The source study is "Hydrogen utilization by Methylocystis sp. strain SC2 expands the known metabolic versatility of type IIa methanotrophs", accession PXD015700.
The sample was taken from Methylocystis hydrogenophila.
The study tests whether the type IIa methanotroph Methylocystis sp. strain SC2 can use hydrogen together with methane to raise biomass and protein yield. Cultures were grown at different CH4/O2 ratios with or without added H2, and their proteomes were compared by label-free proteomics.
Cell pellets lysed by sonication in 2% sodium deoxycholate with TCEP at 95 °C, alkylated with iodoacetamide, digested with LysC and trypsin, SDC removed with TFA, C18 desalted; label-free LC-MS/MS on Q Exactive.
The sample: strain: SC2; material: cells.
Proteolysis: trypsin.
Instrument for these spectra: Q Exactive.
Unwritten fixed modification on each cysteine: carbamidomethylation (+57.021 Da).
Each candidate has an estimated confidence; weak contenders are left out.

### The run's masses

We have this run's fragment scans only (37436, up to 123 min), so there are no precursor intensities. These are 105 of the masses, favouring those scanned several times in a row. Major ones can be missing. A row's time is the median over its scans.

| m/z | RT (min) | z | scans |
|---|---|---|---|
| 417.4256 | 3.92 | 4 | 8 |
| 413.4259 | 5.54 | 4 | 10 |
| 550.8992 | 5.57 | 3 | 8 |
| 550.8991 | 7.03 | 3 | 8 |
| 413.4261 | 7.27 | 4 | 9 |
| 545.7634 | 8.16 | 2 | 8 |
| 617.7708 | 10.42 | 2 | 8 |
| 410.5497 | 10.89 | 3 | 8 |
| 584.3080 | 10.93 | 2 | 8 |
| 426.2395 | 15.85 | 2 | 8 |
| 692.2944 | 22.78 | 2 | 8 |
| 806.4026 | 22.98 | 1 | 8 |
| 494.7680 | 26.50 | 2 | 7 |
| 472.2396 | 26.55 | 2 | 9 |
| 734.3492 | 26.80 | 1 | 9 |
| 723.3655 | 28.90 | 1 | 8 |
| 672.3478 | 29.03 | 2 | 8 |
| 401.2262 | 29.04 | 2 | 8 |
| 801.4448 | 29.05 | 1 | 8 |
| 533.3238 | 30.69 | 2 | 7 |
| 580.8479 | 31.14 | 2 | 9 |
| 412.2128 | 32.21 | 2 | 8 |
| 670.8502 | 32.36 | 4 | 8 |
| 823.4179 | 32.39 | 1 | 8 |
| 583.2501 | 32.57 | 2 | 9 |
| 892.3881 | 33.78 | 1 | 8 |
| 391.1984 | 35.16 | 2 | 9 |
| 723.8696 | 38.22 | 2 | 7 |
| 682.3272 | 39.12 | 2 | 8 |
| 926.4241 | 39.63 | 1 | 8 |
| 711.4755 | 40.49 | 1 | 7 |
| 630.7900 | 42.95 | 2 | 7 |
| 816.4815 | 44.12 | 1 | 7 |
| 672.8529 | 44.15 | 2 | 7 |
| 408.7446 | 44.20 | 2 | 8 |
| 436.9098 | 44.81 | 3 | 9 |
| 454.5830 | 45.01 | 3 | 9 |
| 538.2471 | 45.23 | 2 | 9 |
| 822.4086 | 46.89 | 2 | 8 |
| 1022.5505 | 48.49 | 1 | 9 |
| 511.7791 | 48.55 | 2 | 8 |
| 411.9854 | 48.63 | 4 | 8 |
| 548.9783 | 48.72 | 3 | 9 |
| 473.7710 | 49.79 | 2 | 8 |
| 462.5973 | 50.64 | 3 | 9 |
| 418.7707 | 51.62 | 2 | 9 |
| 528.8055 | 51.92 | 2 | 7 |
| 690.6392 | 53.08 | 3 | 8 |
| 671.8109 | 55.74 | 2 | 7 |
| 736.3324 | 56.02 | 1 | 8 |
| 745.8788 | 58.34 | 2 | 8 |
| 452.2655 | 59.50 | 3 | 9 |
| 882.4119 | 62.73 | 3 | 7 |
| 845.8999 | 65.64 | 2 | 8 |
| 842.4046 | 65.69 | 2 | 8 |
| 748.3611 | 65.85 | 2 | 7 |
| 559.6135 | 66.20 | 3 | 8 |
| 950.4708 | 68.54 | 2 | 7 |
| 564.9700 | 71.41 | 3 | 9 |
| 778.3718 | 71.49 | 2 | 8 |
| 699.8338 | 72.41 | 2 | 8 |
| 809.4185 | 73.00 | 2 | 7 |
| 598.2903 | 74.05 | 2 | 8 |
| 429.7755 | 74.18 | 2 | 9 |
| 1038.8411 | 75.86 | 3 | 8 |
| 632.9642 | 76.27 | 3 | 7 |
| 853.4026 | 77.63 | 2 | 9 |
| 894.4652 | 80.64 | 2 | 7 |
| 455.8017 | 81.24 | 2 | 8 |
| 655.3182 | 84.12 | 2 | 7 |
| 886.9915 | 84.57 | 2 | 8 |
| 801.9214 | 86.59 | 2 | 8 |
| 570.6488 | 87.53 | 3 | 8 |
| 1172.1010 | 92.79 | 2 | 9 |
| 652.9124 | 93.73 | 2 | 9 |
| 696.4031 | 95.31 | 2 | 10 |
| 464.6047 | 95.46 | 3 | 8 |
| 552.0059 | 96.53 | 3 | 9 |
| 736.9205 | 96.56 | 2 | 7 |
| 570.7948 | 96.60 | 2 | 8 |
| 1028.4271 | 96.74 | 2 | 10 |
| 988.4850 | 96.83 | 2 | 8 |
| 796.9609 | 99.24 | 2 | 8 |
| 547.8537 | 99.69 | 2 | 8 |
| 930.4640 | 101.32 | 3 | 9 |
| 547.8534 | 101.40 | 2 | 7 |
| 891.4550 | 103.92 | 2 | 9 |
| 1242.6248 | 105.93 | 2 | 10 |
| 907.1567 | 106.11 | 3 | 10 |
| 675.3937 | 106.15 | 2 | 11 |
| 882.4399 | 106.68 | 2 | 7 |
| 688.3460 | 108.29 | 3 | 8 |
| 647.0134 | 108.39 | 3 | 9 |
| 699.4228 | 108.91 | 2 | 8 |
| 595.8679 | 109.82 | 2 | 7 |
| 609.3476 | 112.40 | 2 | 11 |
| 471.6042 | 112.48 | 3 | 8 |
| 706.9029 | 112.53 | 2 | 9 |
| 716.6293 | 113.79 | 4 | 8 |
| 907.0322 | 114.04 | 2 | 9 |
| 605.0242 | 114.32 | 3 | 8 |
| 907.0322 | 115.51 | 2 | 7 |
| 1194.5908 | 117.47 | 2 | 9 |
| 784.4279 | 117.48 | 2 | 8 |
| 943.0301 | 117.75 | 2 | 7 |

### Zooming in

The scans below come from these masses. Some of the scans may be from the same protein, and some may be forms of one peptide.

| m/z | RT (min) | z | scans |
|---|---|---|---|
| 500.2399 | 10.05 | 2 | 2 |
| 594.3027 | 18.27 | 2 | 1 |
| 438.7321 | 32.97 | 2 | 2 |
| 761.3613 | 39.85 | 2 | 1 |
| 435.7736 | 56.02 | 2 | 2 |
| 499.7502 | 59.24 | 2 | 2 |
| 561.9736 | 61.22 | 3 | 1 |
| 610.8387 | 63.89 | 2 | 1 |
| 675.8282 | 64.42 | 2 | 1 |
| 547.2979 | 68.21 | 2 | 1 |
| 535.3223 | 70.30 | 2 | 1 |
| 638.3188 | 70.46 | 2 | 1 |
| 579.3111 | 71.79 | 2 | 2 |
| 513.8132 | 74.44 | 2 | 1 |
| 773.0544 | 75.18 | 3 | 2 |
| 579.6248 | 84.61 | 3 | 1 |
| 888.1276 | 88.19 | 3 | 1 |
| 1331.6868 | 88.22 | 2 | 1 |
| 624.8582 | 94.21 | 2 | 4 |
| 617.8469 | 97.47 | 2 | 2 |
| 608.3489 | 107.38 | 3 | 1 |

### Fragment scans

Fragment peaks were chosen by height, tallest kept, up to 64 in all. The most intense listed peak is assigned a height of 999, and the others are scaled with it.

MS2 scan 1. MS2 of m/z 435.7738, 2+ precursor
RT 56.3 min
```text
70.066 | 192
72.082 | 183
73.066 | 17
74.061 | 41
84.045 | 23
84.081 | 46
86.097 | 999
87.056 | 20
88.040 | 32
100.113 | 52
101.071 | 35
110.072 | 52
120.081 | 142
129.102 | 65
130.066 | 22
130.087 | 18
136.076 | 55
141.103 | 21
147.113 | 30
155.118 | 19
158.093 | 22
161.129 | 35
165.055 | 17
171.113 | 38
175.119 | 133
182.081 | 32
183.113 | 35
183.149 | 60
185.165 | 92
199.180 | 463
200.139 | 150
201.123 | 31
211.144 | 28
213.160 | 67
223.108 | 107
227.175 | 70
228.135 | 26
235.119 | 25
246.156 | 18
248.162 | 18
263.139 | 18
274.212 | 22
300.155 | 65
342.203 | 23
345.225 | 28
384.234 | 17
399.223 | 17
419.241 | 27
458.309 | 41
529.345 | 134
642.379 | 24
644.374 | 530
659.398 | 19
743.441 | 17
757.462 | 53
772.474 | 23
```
Potential peptides: {"LIDALVAR": "99%"}
From: 3-oxoacid CoA-transferase subunit A (F7D13_11540, A0ABX6EL39, Methylocystis rosea)
Peak identities:
* 72.082 = imm(V)
* 86.097 = imm(L/I)
* 88.040 = imm(D)
* 158.093 = y1-NH3
* 171.113 = VA internal
* 175.119 = y1
* 185.165 = LV-CO internal
* 199.180 = a2
* 213.160 = LV internal
* 227.175 = b2
* 246.156 = y2
* 300.155 = IDA internal
* 342.203 = b3
* 345.225 = y3
* 399.223 = DALV internal
* 458.309 = y4
* 529.345 = y5
* 644.374 = y6
* 757.462 = y7

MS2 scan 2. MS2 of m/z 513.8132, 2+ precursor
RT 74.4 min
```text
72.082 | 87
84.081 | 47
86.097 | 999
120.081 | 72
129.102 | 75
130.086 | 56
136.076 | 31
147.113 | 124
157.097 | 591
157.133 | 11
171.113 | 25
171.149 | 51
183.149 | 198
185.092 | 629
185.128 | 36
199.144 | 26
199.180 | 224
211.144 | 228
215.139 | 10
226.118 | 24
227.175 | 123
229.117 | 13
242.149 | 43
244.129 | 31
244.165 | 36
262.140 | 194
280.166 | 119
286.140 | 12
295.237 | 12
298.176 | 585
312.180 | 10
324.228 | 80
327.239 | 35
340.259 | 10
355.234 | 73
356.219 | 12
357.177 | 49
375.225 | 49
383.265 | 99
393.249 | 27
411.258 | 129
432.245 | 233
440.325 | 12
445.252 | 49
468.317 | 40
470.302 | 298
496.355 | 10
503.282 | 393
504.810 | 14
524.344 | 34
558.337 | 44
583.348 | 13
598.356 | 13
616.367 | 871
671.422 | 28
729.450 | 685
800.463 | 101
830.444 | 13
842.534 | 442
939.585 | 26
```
Potential peptides: {"SPLILAGLDK": "99%"}
From: Response regulator transcription factor (F7D13_14660, A0ABX6EK66, Methylocystis rosea)
Peak identities:
* 84.081 = imm(K-NH3)
* 86.097 = imm(L/I)
* 129.102 = y1-H2O
* 130.086 = y1-NH3
* 147.113 = y1
* 157.097 = a2
* 157.133 = LA-CO internal
* 171.113 = GL internal
* 183.149 = PL-CO internal
* 185.092 = b2
* 185.128 = LA internal
* 211.144 = PL internal
* 229.117 = LD internal
* 242.149 = LAG internal
* 244.129 = y2-H2O
* 262.140 = y2
* 280.166 = b3-H2O
* 286.140 = GLD internal
* 298.176 = b3
* 324.228 = PLI internal
* 340.259 = LIL internal
* 355.234 = ILAG internal
* 356.219 = y7-H2O(2+)
* 357.177 = AGLD internal
* 375.225 = y3
* 383.265 = a4
* 393.249 = b4-H2O
* 411.258 = b4
* 432.245 = y4
* 470.302 = y9(2+)
* 503.282 = y5
* 504.810 = precursor-H2O(2+)
* 524.344 = b5
* 598.356 = y6-H2O
* 616.367 = y6
* 729.450 = y7
* 842.534 = y8
* 939.585 = y9
Likely also present: ILELLAQAR, 2+, precursor 513.82. Ions: b2 227.175, y4 445.252, y5 558.337, y6 671.422, y7 800.463

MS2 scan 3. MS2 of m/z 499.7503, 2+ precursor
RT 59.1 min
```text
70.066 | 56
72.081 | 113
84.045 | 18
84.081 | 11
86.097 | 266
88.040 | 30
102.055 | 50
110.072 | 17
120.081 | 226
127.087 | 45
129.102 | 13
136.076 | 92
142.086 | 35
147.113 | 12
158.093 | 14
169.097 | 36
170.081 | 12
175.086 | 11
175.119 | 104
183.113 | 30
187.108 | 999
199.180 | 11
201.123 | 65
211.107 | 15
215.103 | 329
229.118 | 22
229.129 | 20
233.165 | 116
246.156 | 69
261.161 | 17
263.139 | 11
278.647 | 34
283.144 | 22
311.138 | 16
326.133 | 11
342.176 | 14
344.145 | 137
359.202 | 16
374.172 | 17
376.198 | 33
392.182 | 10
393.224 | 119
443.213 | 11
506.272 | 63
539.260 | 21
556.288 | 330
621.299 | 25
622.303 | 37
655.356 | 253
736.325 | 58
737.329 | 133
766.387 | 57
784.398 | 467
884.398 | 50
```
Potential peptides: {"DVEVYFAR": "99%"}
From: Small ribosomal subunit protein uS9 (rpsI, A0A3G8M594, Methylocystis rosea)
Peak identities:
* 72.081 = imm(V)
* 84.045 = imm(E-H2O)
* 88.040 = a1
* 102.055 = imm(E)
* 120.081 = imm(F)
* 136.076 = imm(Y)
* 158.093 = y1-NH3
* 175.119 = y1
* 187.108 = a2
* 201.123 = VE-CO internal
* 211.107 = VE-H2O internal
* 215.103 = b2
* 229.118 = VE internal
* 229.129 = y2-NH3
* 246.156 = y2
* 263.139 = VY internal
* 278.647 = y4(2+)
* 283.144 = YF-CO internal
* 311.138 = YF internal
* 326.133 = b3-H2O
* 344.145 = b3
* 374.172 = EVY-H2O internal
* 376.198 = y3-NH3
* 392.182 = EVY internal
* 393.224 = y3
* 443.213 = b4
* 539.260 = y4-NH3
* 556.288 = y4
* 655.356 = y5
* 766.387 = y6-H2O
* 784.398 = y6

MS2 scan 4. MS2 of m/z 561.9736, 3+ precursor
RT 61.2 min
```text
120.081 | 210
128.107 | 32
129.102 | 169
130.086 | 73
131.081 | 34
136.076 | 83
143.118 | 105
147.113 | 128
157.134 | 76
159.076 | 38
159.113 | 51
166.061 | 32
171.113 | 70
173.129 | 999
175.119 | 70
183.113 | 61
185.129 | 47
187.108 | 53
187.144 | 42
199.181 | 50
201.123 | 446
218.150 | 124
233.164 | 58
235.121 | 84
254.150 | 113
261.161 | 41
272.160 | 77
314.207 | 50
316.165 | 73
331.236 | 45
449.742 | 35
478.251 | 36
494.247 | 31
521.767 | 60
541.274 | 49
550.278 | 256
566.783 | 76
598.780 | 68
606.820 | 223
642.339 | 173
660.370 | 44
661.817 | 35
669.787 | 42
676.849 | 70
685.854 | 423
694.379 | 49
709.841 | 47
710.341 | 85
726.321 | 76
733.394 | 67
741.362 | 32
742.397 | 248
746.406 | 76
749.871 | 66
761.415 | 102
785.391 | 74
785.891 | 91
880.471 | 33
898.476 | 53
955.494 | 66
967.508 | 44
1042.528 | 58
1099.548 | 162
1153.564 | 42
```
Potential peptides: {"SLLSALGSGHTNSQLAK": "99%"}
From: Response regulator transcription factor (F7D13_14660, A0ABX6EK66, Methylocystis rosea)
Peak identities:
* 129.102 = y1-H2O
* 130.086 = y1-NH3
* 131.081 = SA-CO internal
* 143.118 = LG-CO internal
* 147.113 = y1
* 157.134 = AL-CO internal
* 159.076 = SA internal
* 171.113 = LG internal
* 173.129 = a2
* 183.113 = b2-H2O
* 185.129 = AL internal
* 201.123 = b2
* 218.150 = y2
* 254.150 = LSA-H2O internal
* 272.160 = LSA internal
* 314.207 = b3
* 331.236 = y3
* 449.742 = y8(2+)
* 478.251 = y9(2+)
* 521.767 = y10(2+)
* 541.274 = y11-H2O(2+)
* 550.278 = y11(2+)
* 606.820 = y12(2+)
* 642.339 = y13(2+)
* 660.370 = y6
* 676.849 = y14-H2O(2+)
* 685.854 = y14(2+)
* 733.394 = y15-H2O(2+)
* 742.397 = y15(2+)
* 761.415 = y7
* 880.471 = y8-H2O
* 898.476 = y8
* 955.494 = y9
* 1042.528 = y10
* 1099.548 = y11

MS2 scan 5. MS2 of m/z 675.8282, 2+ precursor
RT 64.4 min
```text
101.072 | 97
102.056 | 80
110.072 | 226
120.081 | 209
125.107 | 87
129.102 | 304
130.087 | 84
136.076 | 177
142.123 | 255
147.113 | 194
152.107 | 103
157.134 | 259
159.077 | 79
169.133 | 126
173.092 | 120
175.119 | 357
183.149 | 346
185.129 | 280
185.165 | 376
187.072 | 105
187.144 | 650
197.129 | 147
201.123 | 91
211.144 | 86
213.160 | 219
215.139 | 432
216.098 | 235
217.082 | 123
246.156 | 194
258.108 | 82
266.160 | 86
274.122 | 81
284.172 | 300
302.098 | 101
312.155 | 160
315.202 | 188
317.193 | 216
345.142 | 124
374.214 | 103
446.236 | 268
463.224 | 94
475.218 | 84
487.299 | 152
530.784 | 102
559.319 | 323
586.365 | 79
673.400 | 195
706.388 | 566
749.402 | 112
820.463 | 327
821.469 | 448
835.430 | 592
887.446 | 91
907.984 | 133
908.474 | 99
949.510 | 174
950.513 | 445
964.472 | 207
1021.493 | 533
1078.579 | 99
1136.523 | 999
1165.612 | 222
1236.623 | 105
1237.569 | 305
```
Potential peptides: {"LTDGEEFLEAAR": "99%"}
From: Response regulator transcription factor (F7D13_14660, A0ABX6EK66, Methylocystis rosea)
Peak identities:
* 102.056 = imm(E)
* 120.081 = imm(F)
* 159.077 = GE-CO internal
* 175.119 = y1
* 187.072 = GE internal
* 187.144 = a2
* 197.129 = b2-H2O
* 215.139 = b2
* 217.082 = TD internal
* 246.156 = y2
* 302.098 = DGE internal
* 312.155 = b3-H2O
* 317.193 = y3
* 446.236 = y4
* 559.319 = y5
* 706.388 = y6
* 835.430 = y7
* 964.472 = y8
* 1021.493 = y9
* 1136.523 = y10
* 1237.569 = y11
Likely also present: LASQEFSVLQAR, 2+, precursor 674.86. Ions: b2 185.129, y3 374.214, y4 487.299, y5 586.365, y6 673.400, y7 820.463, y8 949.510

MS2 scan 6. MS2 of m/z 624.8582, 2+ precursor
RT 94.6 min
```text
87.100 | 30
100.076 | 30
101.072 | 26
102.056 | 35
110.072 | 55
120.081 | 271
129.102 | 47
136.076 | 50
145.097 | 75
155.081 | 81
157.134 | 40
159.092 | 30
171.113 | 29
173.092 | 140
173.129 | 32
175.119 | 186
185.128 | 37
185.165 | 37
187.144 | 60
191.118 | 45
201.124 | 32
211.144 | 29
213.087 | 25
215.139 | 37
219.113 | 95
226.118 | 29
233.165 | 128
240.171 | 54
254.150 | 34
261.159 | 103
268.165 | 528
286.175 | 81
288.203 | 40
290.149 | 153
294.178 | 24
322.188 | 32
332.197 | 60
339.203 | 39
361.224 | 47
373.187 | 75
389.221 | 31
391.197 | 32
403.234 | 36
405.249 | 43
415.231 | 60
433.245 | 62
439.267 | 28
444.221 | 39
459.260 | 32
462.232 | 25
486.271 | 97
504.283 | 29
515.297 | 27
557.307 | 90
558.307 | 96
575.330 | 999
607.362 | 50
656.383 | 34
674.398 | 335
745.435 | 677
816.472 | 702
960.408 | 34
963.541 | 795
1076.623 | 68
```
Potential peptides: {"ATIFAAVPGVFR": "99%"}
From: Acyl-CoA synthetase (F7D13_02060, A0ABX6EDR2, Methylocystis rosea)
Peak identities:
* 120.081 = imm(F)
* 145.097 = a2
* 155.081 = b2-H2O
* 171.113 = AV internal
* 173.092 = b2
* 175.119 = y1
* 187.144 = TI-CO internal
* 191.118 = FA-CO internal
* 215.139 = TI internal
* 219.113 = FA internal
* 233.165 = IF-CO internal
* 254.150 = VPG internal
* 261.159 = IF internal
* 268.165 = b3-H2O
* 286.175 = b3
* 290.149 = FAA internal
* 322.188 = y2
* 332.197 = IFA internal
* 339.203 = AAVP internal
* 389.221 = FAAV internal
* 403.234 = IFAA internal
* 405.249 = a4
* 415.231 = b4-H2O
* 433.245 = b4
* 486.271 = b5-H2O
* 504.283 = b5
* 557.307 = b6-H2O
* 558.307 = y5-NH3
* 656.383 = b7-H2O
* 745.435 = y7
* 816.472 = y8
* 963.541 = y9
* 1076.623 = y10

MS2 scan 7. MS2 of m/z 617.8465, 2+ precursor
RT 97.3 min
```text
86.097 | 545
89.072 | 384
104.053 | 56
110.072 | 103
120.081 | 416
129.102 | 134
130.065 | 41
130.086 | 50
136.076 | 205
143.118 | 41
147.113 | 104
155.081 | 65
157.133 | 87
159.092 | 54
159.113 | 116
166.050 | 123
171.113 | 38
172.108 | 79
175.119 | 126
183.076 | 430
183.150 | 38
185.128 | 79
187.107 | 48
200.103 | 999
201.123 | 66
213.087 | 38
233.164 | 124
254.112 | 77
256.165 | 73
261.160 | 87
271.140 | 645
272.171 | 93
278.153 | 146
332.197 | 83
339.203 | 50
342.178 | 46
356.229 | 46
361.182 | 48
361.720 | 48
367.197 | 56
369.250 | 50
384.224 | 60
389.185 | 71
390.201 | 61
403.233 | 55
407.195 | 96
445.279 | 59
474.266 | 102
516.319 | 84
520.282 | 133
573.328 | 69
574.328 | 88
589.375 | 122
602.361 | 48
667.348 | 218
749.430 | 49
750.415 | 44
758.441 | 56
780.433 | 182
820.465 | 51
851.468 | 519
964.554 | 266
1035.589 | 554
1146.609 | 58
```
Potential peptides: {"AQAIALFLEMK": "99%"}
From: Response regulator transcription factor (F7D13_14660, A0ABX6EK66, Methylocystis rosea)
Peak identities:
* 86.097 = imm(L/I)
* 104.053 = imm(M)
* 120.081 = imm(F)
* 129.102 = y1-H2O
* 130.086 = y1-NH3
* 147.113 = y1
* 157.133 = AI-CO internal
* 172.108 = a2
* 183.076 = b2-NH3
* 185.128 = AI internal
* 200.103 = b2
* 233.164 = LF-CO internal
* 254.112 = b3-NH3
* 256.165 = AIA internal
* 261.160 = LF internal
* 271.140 = b3
* 278.153 = y2
* 332.197 = ALF internal
* 356.229 = a4
* 367.197 = b4-NH3
* 369.250 = AIAL internal
* 384.224 = b4
* 389.185 = y3-H2O
* 390.201 = FLE internal
* 407.195 = y3
* 445.279 = IALF internal
* 474.266 = y8-NH3(2+)
* 520.282 = y4
* 573.328 = y10-H2O(2+)
* 667.348 = y5
* 780.433 = y6
* 851.468 = y7
* 964.554 = y8
* 1035.589 = y9

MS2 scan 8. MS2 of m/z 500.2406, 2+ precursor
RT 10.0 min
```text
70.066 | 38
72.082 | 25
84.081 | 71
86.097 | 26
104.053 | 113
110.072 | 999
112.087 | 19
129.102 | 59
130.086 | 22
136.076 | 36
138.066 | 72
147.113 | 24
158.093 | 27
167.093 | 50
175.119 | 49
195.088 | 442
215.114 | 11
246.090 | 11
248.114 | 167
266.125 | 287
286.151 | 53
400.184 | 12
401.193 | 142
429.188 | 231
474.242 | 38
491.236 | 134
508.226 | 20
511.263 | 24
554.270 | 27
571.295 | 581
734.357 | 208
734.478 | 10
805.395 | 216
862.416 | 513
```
Potential peptides: {"HGAYPGGAGGR": "99%"}
From: Response regulator transcription factor (F7D13_14660, A0ABX6EK66, Methylocystis rosea)
Peak identities:
* 70.066 = imm(P)
* 110.072 = imm(H)
* 112.087 = imm(R-NH3)
* 136.076 = imm(Y)
* 158.093 = y1-NH3
* 167.093 = a2
* 175.119 = y1
* 195.088 = b2
* 215.114 = y2-NH3
* 248.114 = b3-H2O
* 266.125 = b3
* 286.151 = y7(2+)
* 401.193 = a4
* 429.188 = b4
* 474.242 = y6
* 491.236 = precursor-H2O(2+)
* 508.226 = b5-H2O
* 554.270 = y7-NH3
* 571.295 = y7
* 734.357 = y8
* 805.395 = y9
* 862.416 = y10

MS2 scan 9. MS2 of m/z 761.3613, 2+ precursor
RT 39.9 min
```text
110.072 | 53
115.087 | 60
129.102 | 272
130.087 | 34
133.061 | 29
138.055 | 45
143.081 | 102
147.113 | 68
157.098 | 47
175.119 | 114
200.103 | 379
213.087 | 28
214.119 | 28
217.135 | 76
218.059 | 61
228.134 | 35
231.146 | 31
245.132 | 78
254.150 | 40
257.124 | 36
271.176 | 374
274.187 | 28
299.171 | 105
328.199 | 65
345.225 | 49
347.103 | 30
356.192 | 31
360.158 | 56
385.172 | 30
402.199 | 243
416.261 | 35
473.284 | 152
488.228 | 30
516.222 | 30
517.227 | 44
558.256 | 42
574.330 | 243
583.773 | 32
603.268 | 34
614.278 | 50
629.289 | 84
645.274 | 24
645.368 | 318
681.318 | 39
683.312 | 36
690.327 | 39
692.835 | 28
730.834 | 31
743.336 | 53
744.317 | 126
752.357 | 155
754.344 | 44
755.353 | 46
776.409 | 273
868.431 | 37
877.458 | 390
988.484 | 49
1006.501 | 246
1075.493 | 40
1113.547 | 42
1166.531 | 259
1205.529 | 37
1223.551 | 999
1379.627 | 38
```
Potential peptides: {"AAGVGCETMATGAAVR": "99%"}
From: Mth938-like domain-containing protein (EHO51_05720, A0A3G8M3I5, Methylocystis rosea)
Peak identities:
* 115.087 = a2
* 129.102 = GV-CO internal
* 143.081 = b2
* 157.098 = GV internal
* 175.119 = y1
* 200.103 = b3
* 214.119 = GVG internal
* 218.059 = GC internal
* 228.134 = AGV internal
* 271.176 = a4
* 274.187 = y2
* 299.171 = b4
* 328.199 = y3-NH3
* 345.225 = y3
* 347.103 = GCE internal
* 356.192 = b5
* 416.261 = y4
* 473.284 = y5
* 488.228 = a6
* 516.222 = b6
* 574.330 = y6
* 583.773 = y11(2+)
* 603.268 = y12-H2O(2+)
* 645.274 = b7
* 645.368 = y7
* 681.318 = y14-H2O(2+)
* 690.327 = y14(2+)
* 752.357 = precursor-H2O(2+)
* 776.409 = y8
* 877.458 = y9
* 988.484 = y10-H2O
* 1006.501 = y10
* 1166.531 = y11
* 1223.551 = y12

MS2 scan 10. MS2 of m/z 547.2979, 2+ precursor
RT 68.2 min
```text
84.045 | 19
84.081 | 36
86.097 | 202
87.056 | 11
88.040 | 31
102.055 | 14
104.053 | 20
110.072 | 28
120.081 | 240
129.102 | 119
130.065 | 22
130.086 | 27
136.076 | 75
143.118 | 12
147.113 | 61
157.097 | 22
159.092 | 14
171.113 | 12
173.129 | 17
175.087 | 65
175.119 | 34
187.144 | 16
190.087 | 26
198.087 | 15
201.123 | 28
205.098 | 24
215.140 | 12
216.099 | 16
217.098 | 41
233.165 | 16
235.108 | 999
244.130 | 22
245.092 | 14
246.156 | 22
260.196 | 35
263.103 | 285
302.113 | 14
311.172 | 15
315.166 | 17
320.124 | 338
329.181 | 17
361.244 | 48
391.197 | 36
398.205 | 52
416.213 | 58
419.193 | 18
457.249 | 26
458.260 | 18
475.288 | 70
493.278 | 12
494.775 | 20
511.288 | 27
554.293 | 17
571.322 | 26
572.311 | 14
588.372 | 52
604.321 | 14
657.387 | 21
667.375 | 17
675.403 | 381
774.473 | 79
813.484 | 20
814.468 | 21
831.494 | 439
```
Potential peptides: {"DFGVSINTIK": "99%"}
From: Response regulator transcription factor (F7D13_14660, A0ABX6EK66, Methylocystis rosea)
Peak identities:
* 84.081 = imm(K-NH3)
* 86.097 = imm(L/I)
* 87.056 = imm(N)
* 88.040 = a1
* 120.081 = imm(F)
* 129.102 = y1-H2O
* 130.086 = y1-NH3
* 147.113 = y1
* 157.097 = GV internal
* 173.129 = SI-CO internal
* 187.144 = TI-CO internal
* 198.087 = NT-H2O internal
* 201.123 = SI internal
* 205.098 = FG internal
* 215.140 = TI internal
* 216.099 = NT internal
* 235.108 = a2
* 244.130 = GVS internal
* 245.092 = b2-H2O
* 260.196 = y2
* 263.103 = b2
* 302.113 = b3-H2O
* 311.172 = INT-H2O internal
* 315.166 = SIN internal
* 320.124 = b3
* 329.181 = INT internal
* 361.244 = y3
* 391.197 = a4
* 416.213 = SINT internal
* 419.193 = b4
* 458.260 = y4-NH3
* 475.288 = y4
* 588.372 = y5
* 657.387 = y6-H2O
* 675.403 = y6
* 774.473 = y7
* 813.484 = y8-H2O
* 814.468 = y8-NH3
* 831.494 = y8

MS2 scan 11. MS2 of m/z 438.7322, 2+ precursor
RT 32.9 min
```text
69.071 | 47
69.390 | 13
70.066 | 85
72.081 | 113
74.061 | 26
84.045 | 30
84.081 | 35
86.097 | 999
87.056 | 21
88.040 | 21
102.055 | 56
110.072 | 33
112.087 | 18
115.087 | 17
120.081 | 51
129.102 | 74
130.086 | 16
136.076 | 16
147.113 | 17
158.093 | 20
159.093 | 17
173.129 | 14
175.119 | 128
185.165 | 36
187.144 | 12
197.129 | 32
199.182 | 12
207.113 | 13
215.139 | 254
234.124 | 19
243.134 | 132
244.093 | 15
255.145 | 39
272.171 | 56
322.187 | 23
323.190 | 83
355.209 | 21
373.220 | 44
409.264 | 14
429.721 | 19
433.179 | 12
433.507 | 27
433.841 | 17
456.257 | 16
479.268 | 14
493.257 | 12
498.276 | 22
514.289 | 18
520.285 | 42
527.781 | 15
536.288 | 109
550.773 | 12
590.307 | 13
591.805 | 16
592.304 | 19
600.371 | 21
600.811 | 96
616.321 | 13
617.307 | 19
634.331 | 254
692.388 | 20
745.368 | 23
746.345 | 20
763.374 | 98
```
Potential peptides: unknown

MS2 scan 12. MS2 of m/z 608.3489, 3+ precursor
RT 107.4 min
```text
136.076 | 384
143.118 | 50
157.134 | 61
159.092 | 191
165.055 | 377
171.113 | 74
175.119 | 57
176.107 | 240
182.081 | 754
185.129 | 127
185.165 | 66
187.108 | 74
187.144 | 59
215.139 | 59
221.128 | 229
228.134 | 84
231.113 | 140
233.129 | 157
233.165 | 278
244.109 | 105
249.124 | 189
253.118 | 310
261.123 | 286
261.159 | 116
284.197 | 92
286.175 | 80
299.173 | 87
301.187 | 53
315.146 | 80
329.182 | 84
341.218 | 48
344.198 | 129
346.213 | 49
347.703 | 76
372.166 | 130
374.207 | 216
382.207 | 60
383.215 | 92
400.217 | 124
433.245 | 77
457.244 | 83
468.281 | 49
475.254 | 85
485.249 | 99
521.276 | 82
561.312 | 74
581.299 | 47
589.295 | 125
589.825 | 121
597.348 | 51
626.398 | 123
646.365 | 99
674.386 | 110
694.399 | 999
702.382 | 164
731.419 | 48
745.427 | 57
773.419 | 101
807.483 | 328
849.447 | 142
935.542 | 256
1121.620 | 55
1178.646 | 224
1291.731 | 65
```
Potential peptides: {"FTIAVIGWQLPTLHAR": "99%"}
From: Response regulator transcription factor (F7D13_14660, A0ABX6EK66, Methylocystis rosea)
Peak identities:
* 159.092 = imm(W)
* 175.119 = y1
* 221.128 = a2
* 231.113 = b2-H2O
* 249.124 = b2
* 284.197 = IAV internal
* 286.175 = TIA internal
* 299.173 = y5(2+)
* 341.218 = AVIG internal
* 344.198 = b3-H2O
* 347.703 = y6(2+)
* 372.166 = GWQ internal
* 383.215 = y3
* 433.245 = b4
* 485.249 = IGWQ internal
* 561.312 = y9(2+)
* 589.825 = y10(2+)
* 597.348 = y5
* 646.365 = y11(2+)
* 694.399 = y6
* 731.419 = y13(2+)
* 807.483 = y7
* 935.542 = y8
* 1121.620 = y9
* 1178.646 = y10
* 1291.731 = y11

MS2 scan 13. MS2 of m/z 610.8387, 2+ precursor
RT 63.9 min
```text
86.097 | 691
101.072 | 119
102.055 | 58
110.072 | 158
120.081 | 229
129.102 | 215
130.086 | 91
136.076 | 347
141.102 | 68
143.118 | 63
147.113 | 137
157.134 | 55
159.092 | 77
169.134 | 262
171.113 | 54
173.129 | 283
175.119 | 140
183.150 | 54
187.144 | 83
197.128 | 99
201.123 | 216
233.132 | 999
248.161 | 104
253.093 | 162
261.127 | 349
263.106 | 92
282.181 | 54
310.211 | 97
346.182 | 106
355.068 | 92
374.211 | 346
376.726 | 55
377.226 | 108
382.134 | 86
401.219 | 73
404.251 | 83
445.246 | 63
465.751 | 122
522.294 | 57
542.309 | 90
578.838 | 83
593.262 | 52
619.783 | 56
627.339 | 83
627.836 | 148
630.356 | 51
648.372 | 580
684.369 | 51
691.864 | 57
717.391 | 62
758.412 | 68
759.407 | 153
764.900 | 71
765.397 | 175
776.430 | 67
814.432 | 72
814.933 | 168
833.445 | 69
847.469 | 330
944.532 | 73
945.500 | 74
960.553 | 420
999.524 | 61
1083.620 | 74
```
Potential peptides: {"M[Oxidation]ILAQPFGVTK": "99%"}
From: Small ribosomal subunit protein uS9 (rpsI, A0A3G8M594, Methylocystis rosea)
Peak identities:
* 86.097 = imm(L/I)
* 101.072 = imm(Q)
* 120.081 = imm(F)
* 129.102 = y1-H2O
* 130.086 = y1-NH3
* 147.113 = y1
* 173.129 = VT-CO internal
* 197.128 = b2-CH4SO
* 201.123 = VT internal
* 233.132 = a2
* 248.161 = y2
* 261.127 = b2
* 310.211 = b3-CH4SO
* 374.211 = b3
* 401.219 = PFGV internal
* 404.251 = y4
* 445.246 = b4
* 578.838 = precursor-CH4SO(2+)
* 630.356 = y6-H2O
* 648.372 = y6
* 759.407 = y7-NH3
* 776.430 = y7
* 847.469 = y8
* 960.553 = y9

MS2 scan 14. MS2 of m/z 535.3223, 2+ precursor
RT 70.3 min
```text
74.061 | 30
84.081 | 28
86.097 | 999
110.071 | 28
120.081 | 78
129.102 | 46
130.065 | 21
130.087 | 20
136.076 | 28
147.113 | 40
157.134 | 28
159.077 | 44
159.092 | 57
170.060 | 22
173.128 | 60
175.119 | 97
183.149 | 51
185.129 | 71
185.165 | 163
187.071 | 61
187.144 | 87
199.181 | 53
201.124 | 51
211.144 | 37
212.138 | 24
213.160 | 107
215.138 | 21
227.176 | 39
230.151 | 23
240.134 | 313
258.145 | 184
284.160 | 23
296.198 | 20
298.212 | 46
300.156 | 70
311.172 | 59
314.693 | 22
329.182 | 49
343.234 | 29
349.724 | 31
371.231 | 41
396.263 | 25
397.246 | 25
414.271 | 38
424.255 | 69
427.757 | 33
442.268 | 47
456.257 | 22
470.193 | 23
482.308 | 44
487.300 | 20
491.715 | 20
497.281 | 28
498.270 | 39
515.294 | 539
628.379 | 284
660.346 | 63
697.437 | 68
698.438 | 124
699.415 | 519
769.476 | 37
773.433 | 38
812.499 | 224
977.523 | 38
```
Potential peptides: {"GSILALPSGVR": "90%"}
From: Mth938-like domain-containing protein (EHO51_05720, A0A3G8M3I5, Methylocystis rosea)
Peak identities:
* 86.097 = imm(L/I)
* 157.134 = LA-CO internal
* 173.128 = SI-CO internal
* 175.119 = y1
* 183.149 = LP-CO internal
* 185.129 = LA internal
* 199.181 = IL-CO internal
* 201.124 = SI internal
* 211.144 = LP internal
* 227.176 = IL internal
* 230.151 = a3
* 240.134 = b3-H2O
* 258.145 = b3
* 298.212 = ILA internal
* 314.693 = y6(2+)
* 343.234 = a4
* 371.231 = b4
* 414.271 = a5
* 424.255 = b5-H2O
* 442.268 = b5
* 497.281 = y5-H2O
* 498.270 = y5-NH3
* 515.294 = y5
* 628.379 = y6
* 699.415 = y7
* 812.499 = y8

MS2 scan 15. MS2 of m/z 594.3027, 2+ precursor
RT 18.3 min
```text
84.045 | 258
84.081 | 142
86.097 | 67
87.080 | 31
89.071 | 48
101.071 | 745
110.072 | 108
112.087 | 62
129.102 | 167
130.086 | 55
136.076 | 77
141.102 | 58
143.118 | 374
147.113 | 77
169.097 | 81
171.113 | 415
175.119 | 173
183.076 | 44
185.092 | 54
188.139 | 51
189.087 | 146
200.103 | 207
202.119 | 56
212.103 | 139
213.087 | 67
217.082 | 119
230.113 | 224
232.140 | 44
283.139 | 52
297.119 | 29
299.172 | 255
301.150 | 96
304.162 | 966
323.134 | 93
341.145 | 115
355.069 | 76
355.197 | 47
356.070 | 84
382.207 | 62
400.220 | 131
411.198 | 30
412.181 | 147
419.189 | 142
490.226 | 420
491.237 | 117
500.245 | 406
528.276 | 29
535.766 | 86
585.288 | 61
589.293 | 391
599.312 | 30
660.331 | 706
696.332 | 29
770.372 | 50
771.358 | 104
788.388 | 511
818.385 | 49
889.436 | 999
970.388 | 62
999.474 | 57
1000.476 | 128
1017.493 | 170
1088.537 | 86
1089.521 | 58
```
Potential peptides: no confident match

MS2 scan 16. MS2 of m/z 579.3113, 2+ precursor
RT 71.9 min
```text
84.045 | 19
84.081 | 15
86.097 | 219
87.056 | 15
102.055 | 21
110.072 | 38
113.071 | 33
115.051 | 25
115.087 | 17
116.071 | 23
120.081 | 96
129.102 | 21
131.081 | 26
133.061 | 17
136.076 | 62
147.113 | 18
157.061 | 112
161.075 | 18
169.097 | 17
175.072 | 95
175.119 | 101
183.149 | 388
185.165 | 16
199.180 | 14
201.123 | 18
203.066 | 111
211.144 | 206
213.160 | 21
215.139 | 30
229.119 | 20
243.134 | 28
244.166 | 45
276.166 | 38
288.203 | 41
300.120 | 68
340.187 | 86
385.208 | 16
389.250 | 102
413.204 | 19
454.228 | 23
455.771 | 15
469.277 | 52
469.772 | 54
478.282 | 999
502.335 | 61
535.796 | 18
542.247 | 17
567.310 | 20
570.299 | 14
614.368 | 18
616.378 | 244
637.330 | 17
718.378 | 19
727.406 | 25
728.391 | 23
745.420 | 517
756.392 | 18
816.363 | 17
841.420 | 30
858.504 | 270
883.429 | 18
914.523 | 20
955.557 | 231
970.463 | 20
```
Potential peptides: {"SDPLENLTLR": "99%"}
From: Response regulator transcription factor (F7D13_14660, A0ABX6EK66, Methylocystis rosea)
Peak identities:
* 84.045 = imm(E-H2O)
* 86.097 = imm(L/I)
* 87.056 = imm(N)
* 102.055 = imm(E)
* 175.072 = a2
* 175.119 = y1
* 183.149 = PL-CO internal
* 203.066 = b2
* 211.144 = PL internal
* 215.139 = LT internal
* 243.134 = LE internal
* 288.203 = y2
* 300.120 = b3
* 340.187 = PLE internal
* 385.208 = a4
* 389.250 = y3
* 413.204 = b4
* 454.228 = PLEN internal
* 469.277 = y8-H2O(2+)
* 469.772 = y8-NH3(2+)
* 478.282 = y8(2+)
* 502.335 = y4
* 535.796 = y9(2+)
* 542.247 = b5
* 567.310 = PLENL internal
* 616.378 = y5
* 727.406 = y6-H2O
* 728.391 = y6-NH3
* 745.420 = y6
* 858.504 = y7
* 955.557 = y8

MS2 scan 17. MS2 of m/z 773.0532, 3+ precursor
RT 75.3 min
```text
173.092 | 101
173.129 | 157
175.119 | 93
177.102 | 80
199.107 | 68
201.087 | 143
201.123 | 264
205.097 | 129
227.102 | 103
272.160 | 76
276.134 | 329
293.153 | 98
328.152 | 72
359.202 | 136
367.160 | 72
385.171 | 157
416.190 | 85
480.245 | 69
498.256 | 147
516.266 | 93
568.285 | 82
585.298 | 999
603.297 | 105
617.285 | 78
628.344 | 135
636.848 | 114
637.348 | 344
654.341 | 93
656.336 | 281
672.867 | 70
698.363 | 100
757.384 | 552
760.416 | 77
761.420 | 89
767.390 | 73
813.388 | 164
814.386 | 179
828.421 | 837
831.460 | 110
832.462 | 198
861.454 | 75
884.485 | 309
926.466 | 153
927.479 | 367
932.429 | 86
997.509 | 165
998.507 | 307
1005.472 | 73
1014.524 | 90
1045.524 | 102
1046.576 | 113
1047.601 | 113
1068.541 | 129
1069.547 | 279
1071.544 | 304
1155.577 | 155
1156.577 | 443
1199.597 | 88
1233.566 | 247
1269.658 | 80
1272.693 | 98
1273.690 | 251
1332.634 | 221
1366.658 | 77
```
Potential peptides: {"AE[Methyl]STLSSLSDLQGSVATAPESPR": "45%"}
From: Small ribosomal subunit protein uS9 (rpsI, A0A3G8M594, Methylocystis rosea), if the peptide is right
Peak identities:
* 173.092 = AT internal
* 173.129 = LS-CO internal
* 175.119 = y1
* 199.107 = PE-CO internal
* 201.123 = LS internal
* 227.102 = PE internal
* 272.160 = VAT internal
* 293.153 = y5(2+)
* 359.202 = y3
* 385.171 = b4-H2O
* 498.256 = b5-H2O
* 516.266 = b5
* 585.298 = y5
* 603.297 = b6
* 656.336 = y6
* 757.384 = y7
* 828.421 = y8
* 1005.472 = b10
* 1014.524 = y10
* 1071.544 = y11
* 1199.597 = y12

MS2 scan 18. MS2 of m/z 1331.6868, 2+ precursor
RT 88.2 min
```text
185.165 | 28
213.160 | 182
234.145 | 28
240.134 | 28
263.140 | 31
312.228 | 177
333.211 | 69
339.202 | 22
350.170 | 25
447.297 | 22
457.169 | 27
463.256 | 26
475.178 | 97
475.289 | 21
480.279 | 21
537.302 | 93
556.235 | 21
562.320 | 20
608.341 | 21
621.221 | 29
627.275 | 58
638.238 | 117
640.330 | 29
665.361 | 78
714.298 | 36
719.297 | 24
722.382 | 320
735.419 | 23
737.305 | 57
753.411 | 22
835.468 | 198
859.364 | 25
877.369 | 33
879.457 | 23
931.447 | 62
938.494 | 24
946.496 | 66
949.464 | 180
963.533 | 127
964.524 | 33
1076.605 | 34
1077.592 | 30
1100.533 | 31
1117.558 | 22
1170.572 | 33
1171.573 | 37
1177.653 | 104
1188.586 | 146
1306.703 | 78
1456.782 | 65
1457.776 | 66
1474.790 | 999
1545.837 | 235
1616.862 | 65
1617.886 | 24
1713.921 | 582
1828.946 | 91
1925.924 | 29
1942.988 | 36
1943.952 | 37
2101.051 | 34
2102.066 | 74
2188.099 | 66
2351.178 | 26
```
Potential peptides: {"IVVYSGTNDPAAPAETLQLGGAGFVSK": "99%"}
From: Response regulator transcription factor (F7D13_14660, A0ABX6EK66, Methylocystis rosea)
Peak identities:
* 185.165 = a2
* 213.160 = b2
* 234.145 = y2
* 240.134 = PAA internal
* 263.140 = VY internal
* 312.228 = b3
* 333.211 = y3
* 350.170 = VYS internal
* 447.297 = a4
* 463.256 = y4-NH3
* 475.289 = b4
* 480.279 = y4
* 537.302 = y5
* 562.320 = b5
* 608.341 = y6
* 640.330 = PAETLQ internal
* 665.361 = y7
* 722.382 = y8
* 835.468 = y9
* 931.447 = b9-H2O
* 946.496 = y10-NH3
* 949.464 = b9
* 963.533 = y10
* 1076.605 = y11
* 1100.533 = b11-NH3
* 1117.558 = b11
* 1170.572 = b12-H2O
* 1171.573 = b12-NH3
* 1177.653 = y12
* 1188.586 = b12
* 1306.703 = y13
* 1456.782 = y15-H2O
* 1457.776 = y15-NH3
* 1474.790 = y15
* 1545.837 = y16
* 1616.862 = y17
* 1713.921 = y18
* 1828.946 = y19
* 1942.988 = y20
* 2101.051 = y22
* 2102.066 = y22+i
* 2188.099 = y23
* 2351.178 = y24

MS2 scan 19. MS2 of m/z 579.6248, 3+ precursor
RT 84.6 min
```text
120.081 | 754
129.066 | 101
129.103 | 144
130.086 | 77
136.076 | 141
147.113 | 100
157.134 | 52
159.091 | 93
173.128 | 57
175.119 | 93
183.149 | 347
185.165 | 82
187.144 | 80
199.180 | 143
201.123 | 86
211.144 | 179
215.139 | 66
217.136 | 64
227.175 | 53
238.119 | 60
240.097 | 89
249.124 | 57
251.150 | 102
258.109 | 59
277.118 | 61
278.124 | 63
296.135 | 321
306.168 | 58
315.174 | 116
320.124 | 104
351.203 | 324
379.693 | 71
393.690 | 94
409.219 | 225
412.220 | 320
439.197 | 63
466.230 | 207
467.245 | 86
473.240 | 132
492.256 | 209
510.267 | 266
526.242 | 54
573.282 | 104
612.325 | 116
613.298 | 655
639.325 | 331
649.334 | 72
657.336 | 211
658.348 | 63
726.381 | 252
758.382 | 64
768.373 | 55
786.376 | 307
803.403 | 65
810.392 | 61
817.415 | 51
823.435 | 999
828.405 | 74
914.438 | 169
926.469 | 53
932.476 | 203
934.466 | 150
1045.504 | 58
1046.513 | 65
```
Potential peptides: {"SAHLTFEQPIFDGFK": "99%"}
From: TolC family outer membrane protein (F7D13_09170, A0ABX6EHD0, Methylocystis rosea)
Peak identities:
* 120.081 = imm(F)
* 129.103 = y1-H2O
* 130.086 = y1-NH3
* 147.113 = y1
* 183.149 = PI-CO internal
* 187.144 = LT-CO internal
* 211.144 = PI internal
* 215.139 = LT internal
* 240.097 = EQ-H2O internal
* 249.124 = TF internal
* 251.150 = HL internal
* 258.109 = EQ internal
* 277.118 = FE internal
* 278.124 = b3-H2O
* 296.135 = b3
* 320.124 = FDG internal
* 351.203 = y3
* 393.690 = b7(2+)
* 409.219 = b4
* 412.220 = y7(2+)
* 466.230 = y4
* 467.245 = y8-H2O(2+)
* 473.240 = PIFD internal
* 492.256 = b5-H2O
* 510.267 = b5
* 613.298 = y5
* 639.325 = b6-H2O
* 657.336 = b6
* 726.381 = y6
* 758.382 = a7
* 768.373 = b7-H2O
* 786.376 = b7
* 823.435 = y7
* 914.438 = b8
* 934.466 = y8-NH3

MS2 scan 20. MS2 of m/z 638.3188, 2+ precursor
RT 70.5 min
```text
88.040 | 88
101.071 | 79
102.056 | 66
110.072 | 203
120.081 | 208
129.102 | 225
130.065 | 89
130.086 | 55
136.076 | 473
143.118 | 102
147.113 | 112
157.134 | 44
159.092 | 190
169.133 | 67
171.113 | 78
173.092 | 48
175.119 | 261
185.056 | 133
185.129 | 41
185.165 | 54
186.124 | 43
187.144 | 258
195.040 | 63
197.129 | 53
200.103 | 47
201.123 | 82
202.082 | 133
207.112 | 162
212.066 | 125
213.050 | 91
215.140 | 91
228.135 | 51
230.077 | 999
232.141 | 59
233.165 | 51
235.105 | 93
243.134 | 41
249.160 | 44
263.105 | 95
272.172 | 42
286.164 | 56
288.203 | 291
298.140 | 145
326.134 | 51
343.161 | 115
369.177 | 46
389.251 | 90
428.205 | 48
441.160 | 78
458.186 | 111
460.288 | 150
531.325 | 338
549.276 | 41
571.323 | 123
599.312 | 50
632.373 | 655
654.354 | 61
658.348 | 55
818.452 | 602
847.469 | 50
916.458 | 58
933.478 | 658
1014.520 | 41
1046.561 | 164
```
Potential peptides: not identified

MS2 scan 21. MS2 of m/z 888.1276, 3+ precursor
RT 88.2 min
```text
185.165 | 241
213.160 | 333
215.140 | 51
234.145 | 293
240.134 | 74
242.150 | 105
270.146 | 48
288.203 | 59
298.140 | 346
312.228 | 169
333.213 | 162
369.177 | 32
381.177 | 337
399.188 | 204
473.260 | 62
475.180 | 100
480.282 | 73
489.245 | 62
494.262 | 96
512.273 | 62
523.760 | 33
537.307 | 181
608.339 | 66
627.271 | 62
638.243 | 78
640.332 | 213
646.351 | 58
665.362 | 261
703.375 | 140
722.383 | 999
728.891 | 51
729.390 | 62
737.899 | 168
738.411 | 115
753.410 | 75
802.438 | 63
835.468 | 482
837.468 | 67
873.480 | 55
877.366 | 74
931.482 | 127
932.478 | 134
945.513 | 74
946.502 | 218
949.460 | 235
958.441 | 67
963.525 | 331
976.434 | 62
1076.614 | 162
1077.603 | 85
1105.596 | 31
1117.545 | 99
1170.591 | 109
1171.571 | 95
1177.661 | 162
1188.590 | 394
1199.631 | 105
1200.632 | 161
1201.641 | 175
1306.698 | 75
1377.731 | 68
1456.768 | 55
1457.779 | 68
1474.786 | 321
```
Same neutral mass as scan 18, in a different charge state and at about the same time. Recurring here: that scan's y7, y8, y9, y10, y11, y12, y13 and y15.
Potential peptides: {"IVVYSGTNDPAAPAETLQLGGAGFVSK": "99%"}
From: Response regulator transcription factor (F7D13_14660, A0ABX6EK66, Methylocystis rosea)
Peak identities:
* 185.165 = a2
* 213.160 = b2
* 215.140 = TL internal
* 234.145 = y2
* 240.134 = PAA internal
* 242.150 = LQ internal
* 298.140 = PAE internal
* 312.228 = b3
* 333.213 = y3
* 369.177 = APAE internal
* 399.188 = PAET internal
* 473.260 = y10-H2O(2+)
* 480.282 = y4
* 512.273 = PAETL internal
* 537.307 = y5
* 608.339 = y6
* 640.332 = PAETLQ internal
* 665.362 = y7
* 722.383 = y8
* 728.891 = y15-H2O(2+)
* 729.390 = y15-NH3(2+)
* 737.899 = y15(2+)
* 835.468 = y9
* 945.513 = y10-H2O
* 946.502 = y10-NH3
* 949.460 = b9
* 963.525 = y10
* 1076.614 = y11
* 1117.545 = b11
* 1171.571 = b12-NH3
* 1177.661 = y12
* 1188.590 = b12
* 1306.698 = y13
* 1377.731 = y14
* 1456.768 = y15-H2O
* 1457.779 = y15-H2O+i
* 1474.786 = y15

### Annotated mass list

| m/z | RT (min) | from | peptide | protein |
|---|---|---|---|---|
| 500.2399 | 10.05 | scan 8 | HGAYPGGAGGR | Response regulator transcription factor (A0ABX6EK66) |
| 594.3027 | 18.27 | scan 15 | unknown | - |
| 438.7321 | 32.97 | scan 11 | unknown | - |
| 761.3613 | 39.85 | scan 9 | AAGVGCETMATGAAVR | Mth938-like domain-containing protein (A0A3G8M3I5) |
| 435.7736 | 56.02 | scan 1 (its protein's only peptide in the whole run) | LIDALVAR | 3-oxoacid CoA-transferase subunit A (A0ABX6EL39) (rests on one peptide) |
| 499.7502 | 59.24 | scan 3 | DVEVYFAR | rpsI |
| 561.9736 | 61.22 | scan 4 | SLLSALGSGHTNSQLAK | Response regulator transcription factor (A0ABX6EK66) |
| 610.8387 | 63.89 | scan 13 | M[Oxidation]ILAQPFGVTK | rpsI |
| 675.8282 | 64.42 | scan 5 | LTDGEEFLEAAR | Response regulator transcription factor (A0ABX6EK66) |
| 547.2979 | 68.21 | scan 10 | DFGVSINTIK | Response regulator transcription factor (A0ABX6EK66) |
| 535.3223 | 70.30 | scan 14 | GSILALPSGVR | Mth938-like domain-containing protein (A0A3G8M3I5) |
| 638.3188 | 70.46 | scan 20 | unknown | - |
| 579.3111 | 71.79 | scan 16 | SDPLENLTLR | Response regulator transcription factor (A0ABX6EK66) |
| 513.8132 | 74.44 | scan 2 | SPLILAGLDK | Response regulator transcription factor (A0ABX6EK66) |
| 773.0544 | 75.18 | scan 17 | AE[Methyl]STLSSLSDLQGSVATAPESPR (only a guess) | rpsI, if the peptide is right |
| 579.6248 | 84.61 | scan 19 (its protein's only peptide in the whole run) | SAHLTFEQPIFDGFK | TolC family outer membrane protein (A0ABX6EHD0) (rests on one peptide) |
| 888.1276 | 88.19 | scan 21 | IVVYSGTNDPAAPAETLQLGGAGFVSK | Response regulator transcription factor (A0ABX6EK66) |
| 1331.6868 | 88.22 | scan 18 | IVVYSGTNDPAAPAETLQLGGAGFVSK | Response regulator transcription factor (A0ABX6EK66) |
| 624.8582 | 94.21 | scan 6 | ATIFAAVPGVFR | Acyl-CoA synthetase (A0ABX6EDR2) |
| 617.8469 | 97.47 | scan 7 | AQAIALFLEMK | Response regulator transcription factor (A0ABX6EK66) |
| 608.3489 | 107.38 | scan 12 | FTIAVIGWQLPTLHAR | Response regulator transcription factor (A0ABX6EK66) |

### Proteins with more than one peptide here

- Scans 2, 4, 5, 7, 8, 10, 12, 16, 18 and 21: 9 peptides of Response regulator transcription factor (F7D13_14660, A0ABX6EK66, Methylocystis rosea). These scans cover residues 45-54, 68-79, 83-98, 113-139, 170-179, 182-208 and 224-245 of its 261 residues.
- Scans 3 and 13: 2 peptides of Small ribosomal subunit protein uS9 (rpsI, A0A3G8M594, Methylocystis rosea). These scans cover residues 63-70 and 75-85 of its 159 residues. Scan 17 may belong here too.
- Scans 9 and 14: 2 peptides of Mth938-like domain-containing protein (EHO51_05720, A0A3G8M3I5, Methylocystis rosea). These scans cover residues 32-42 and 91-106 of its 125 residues.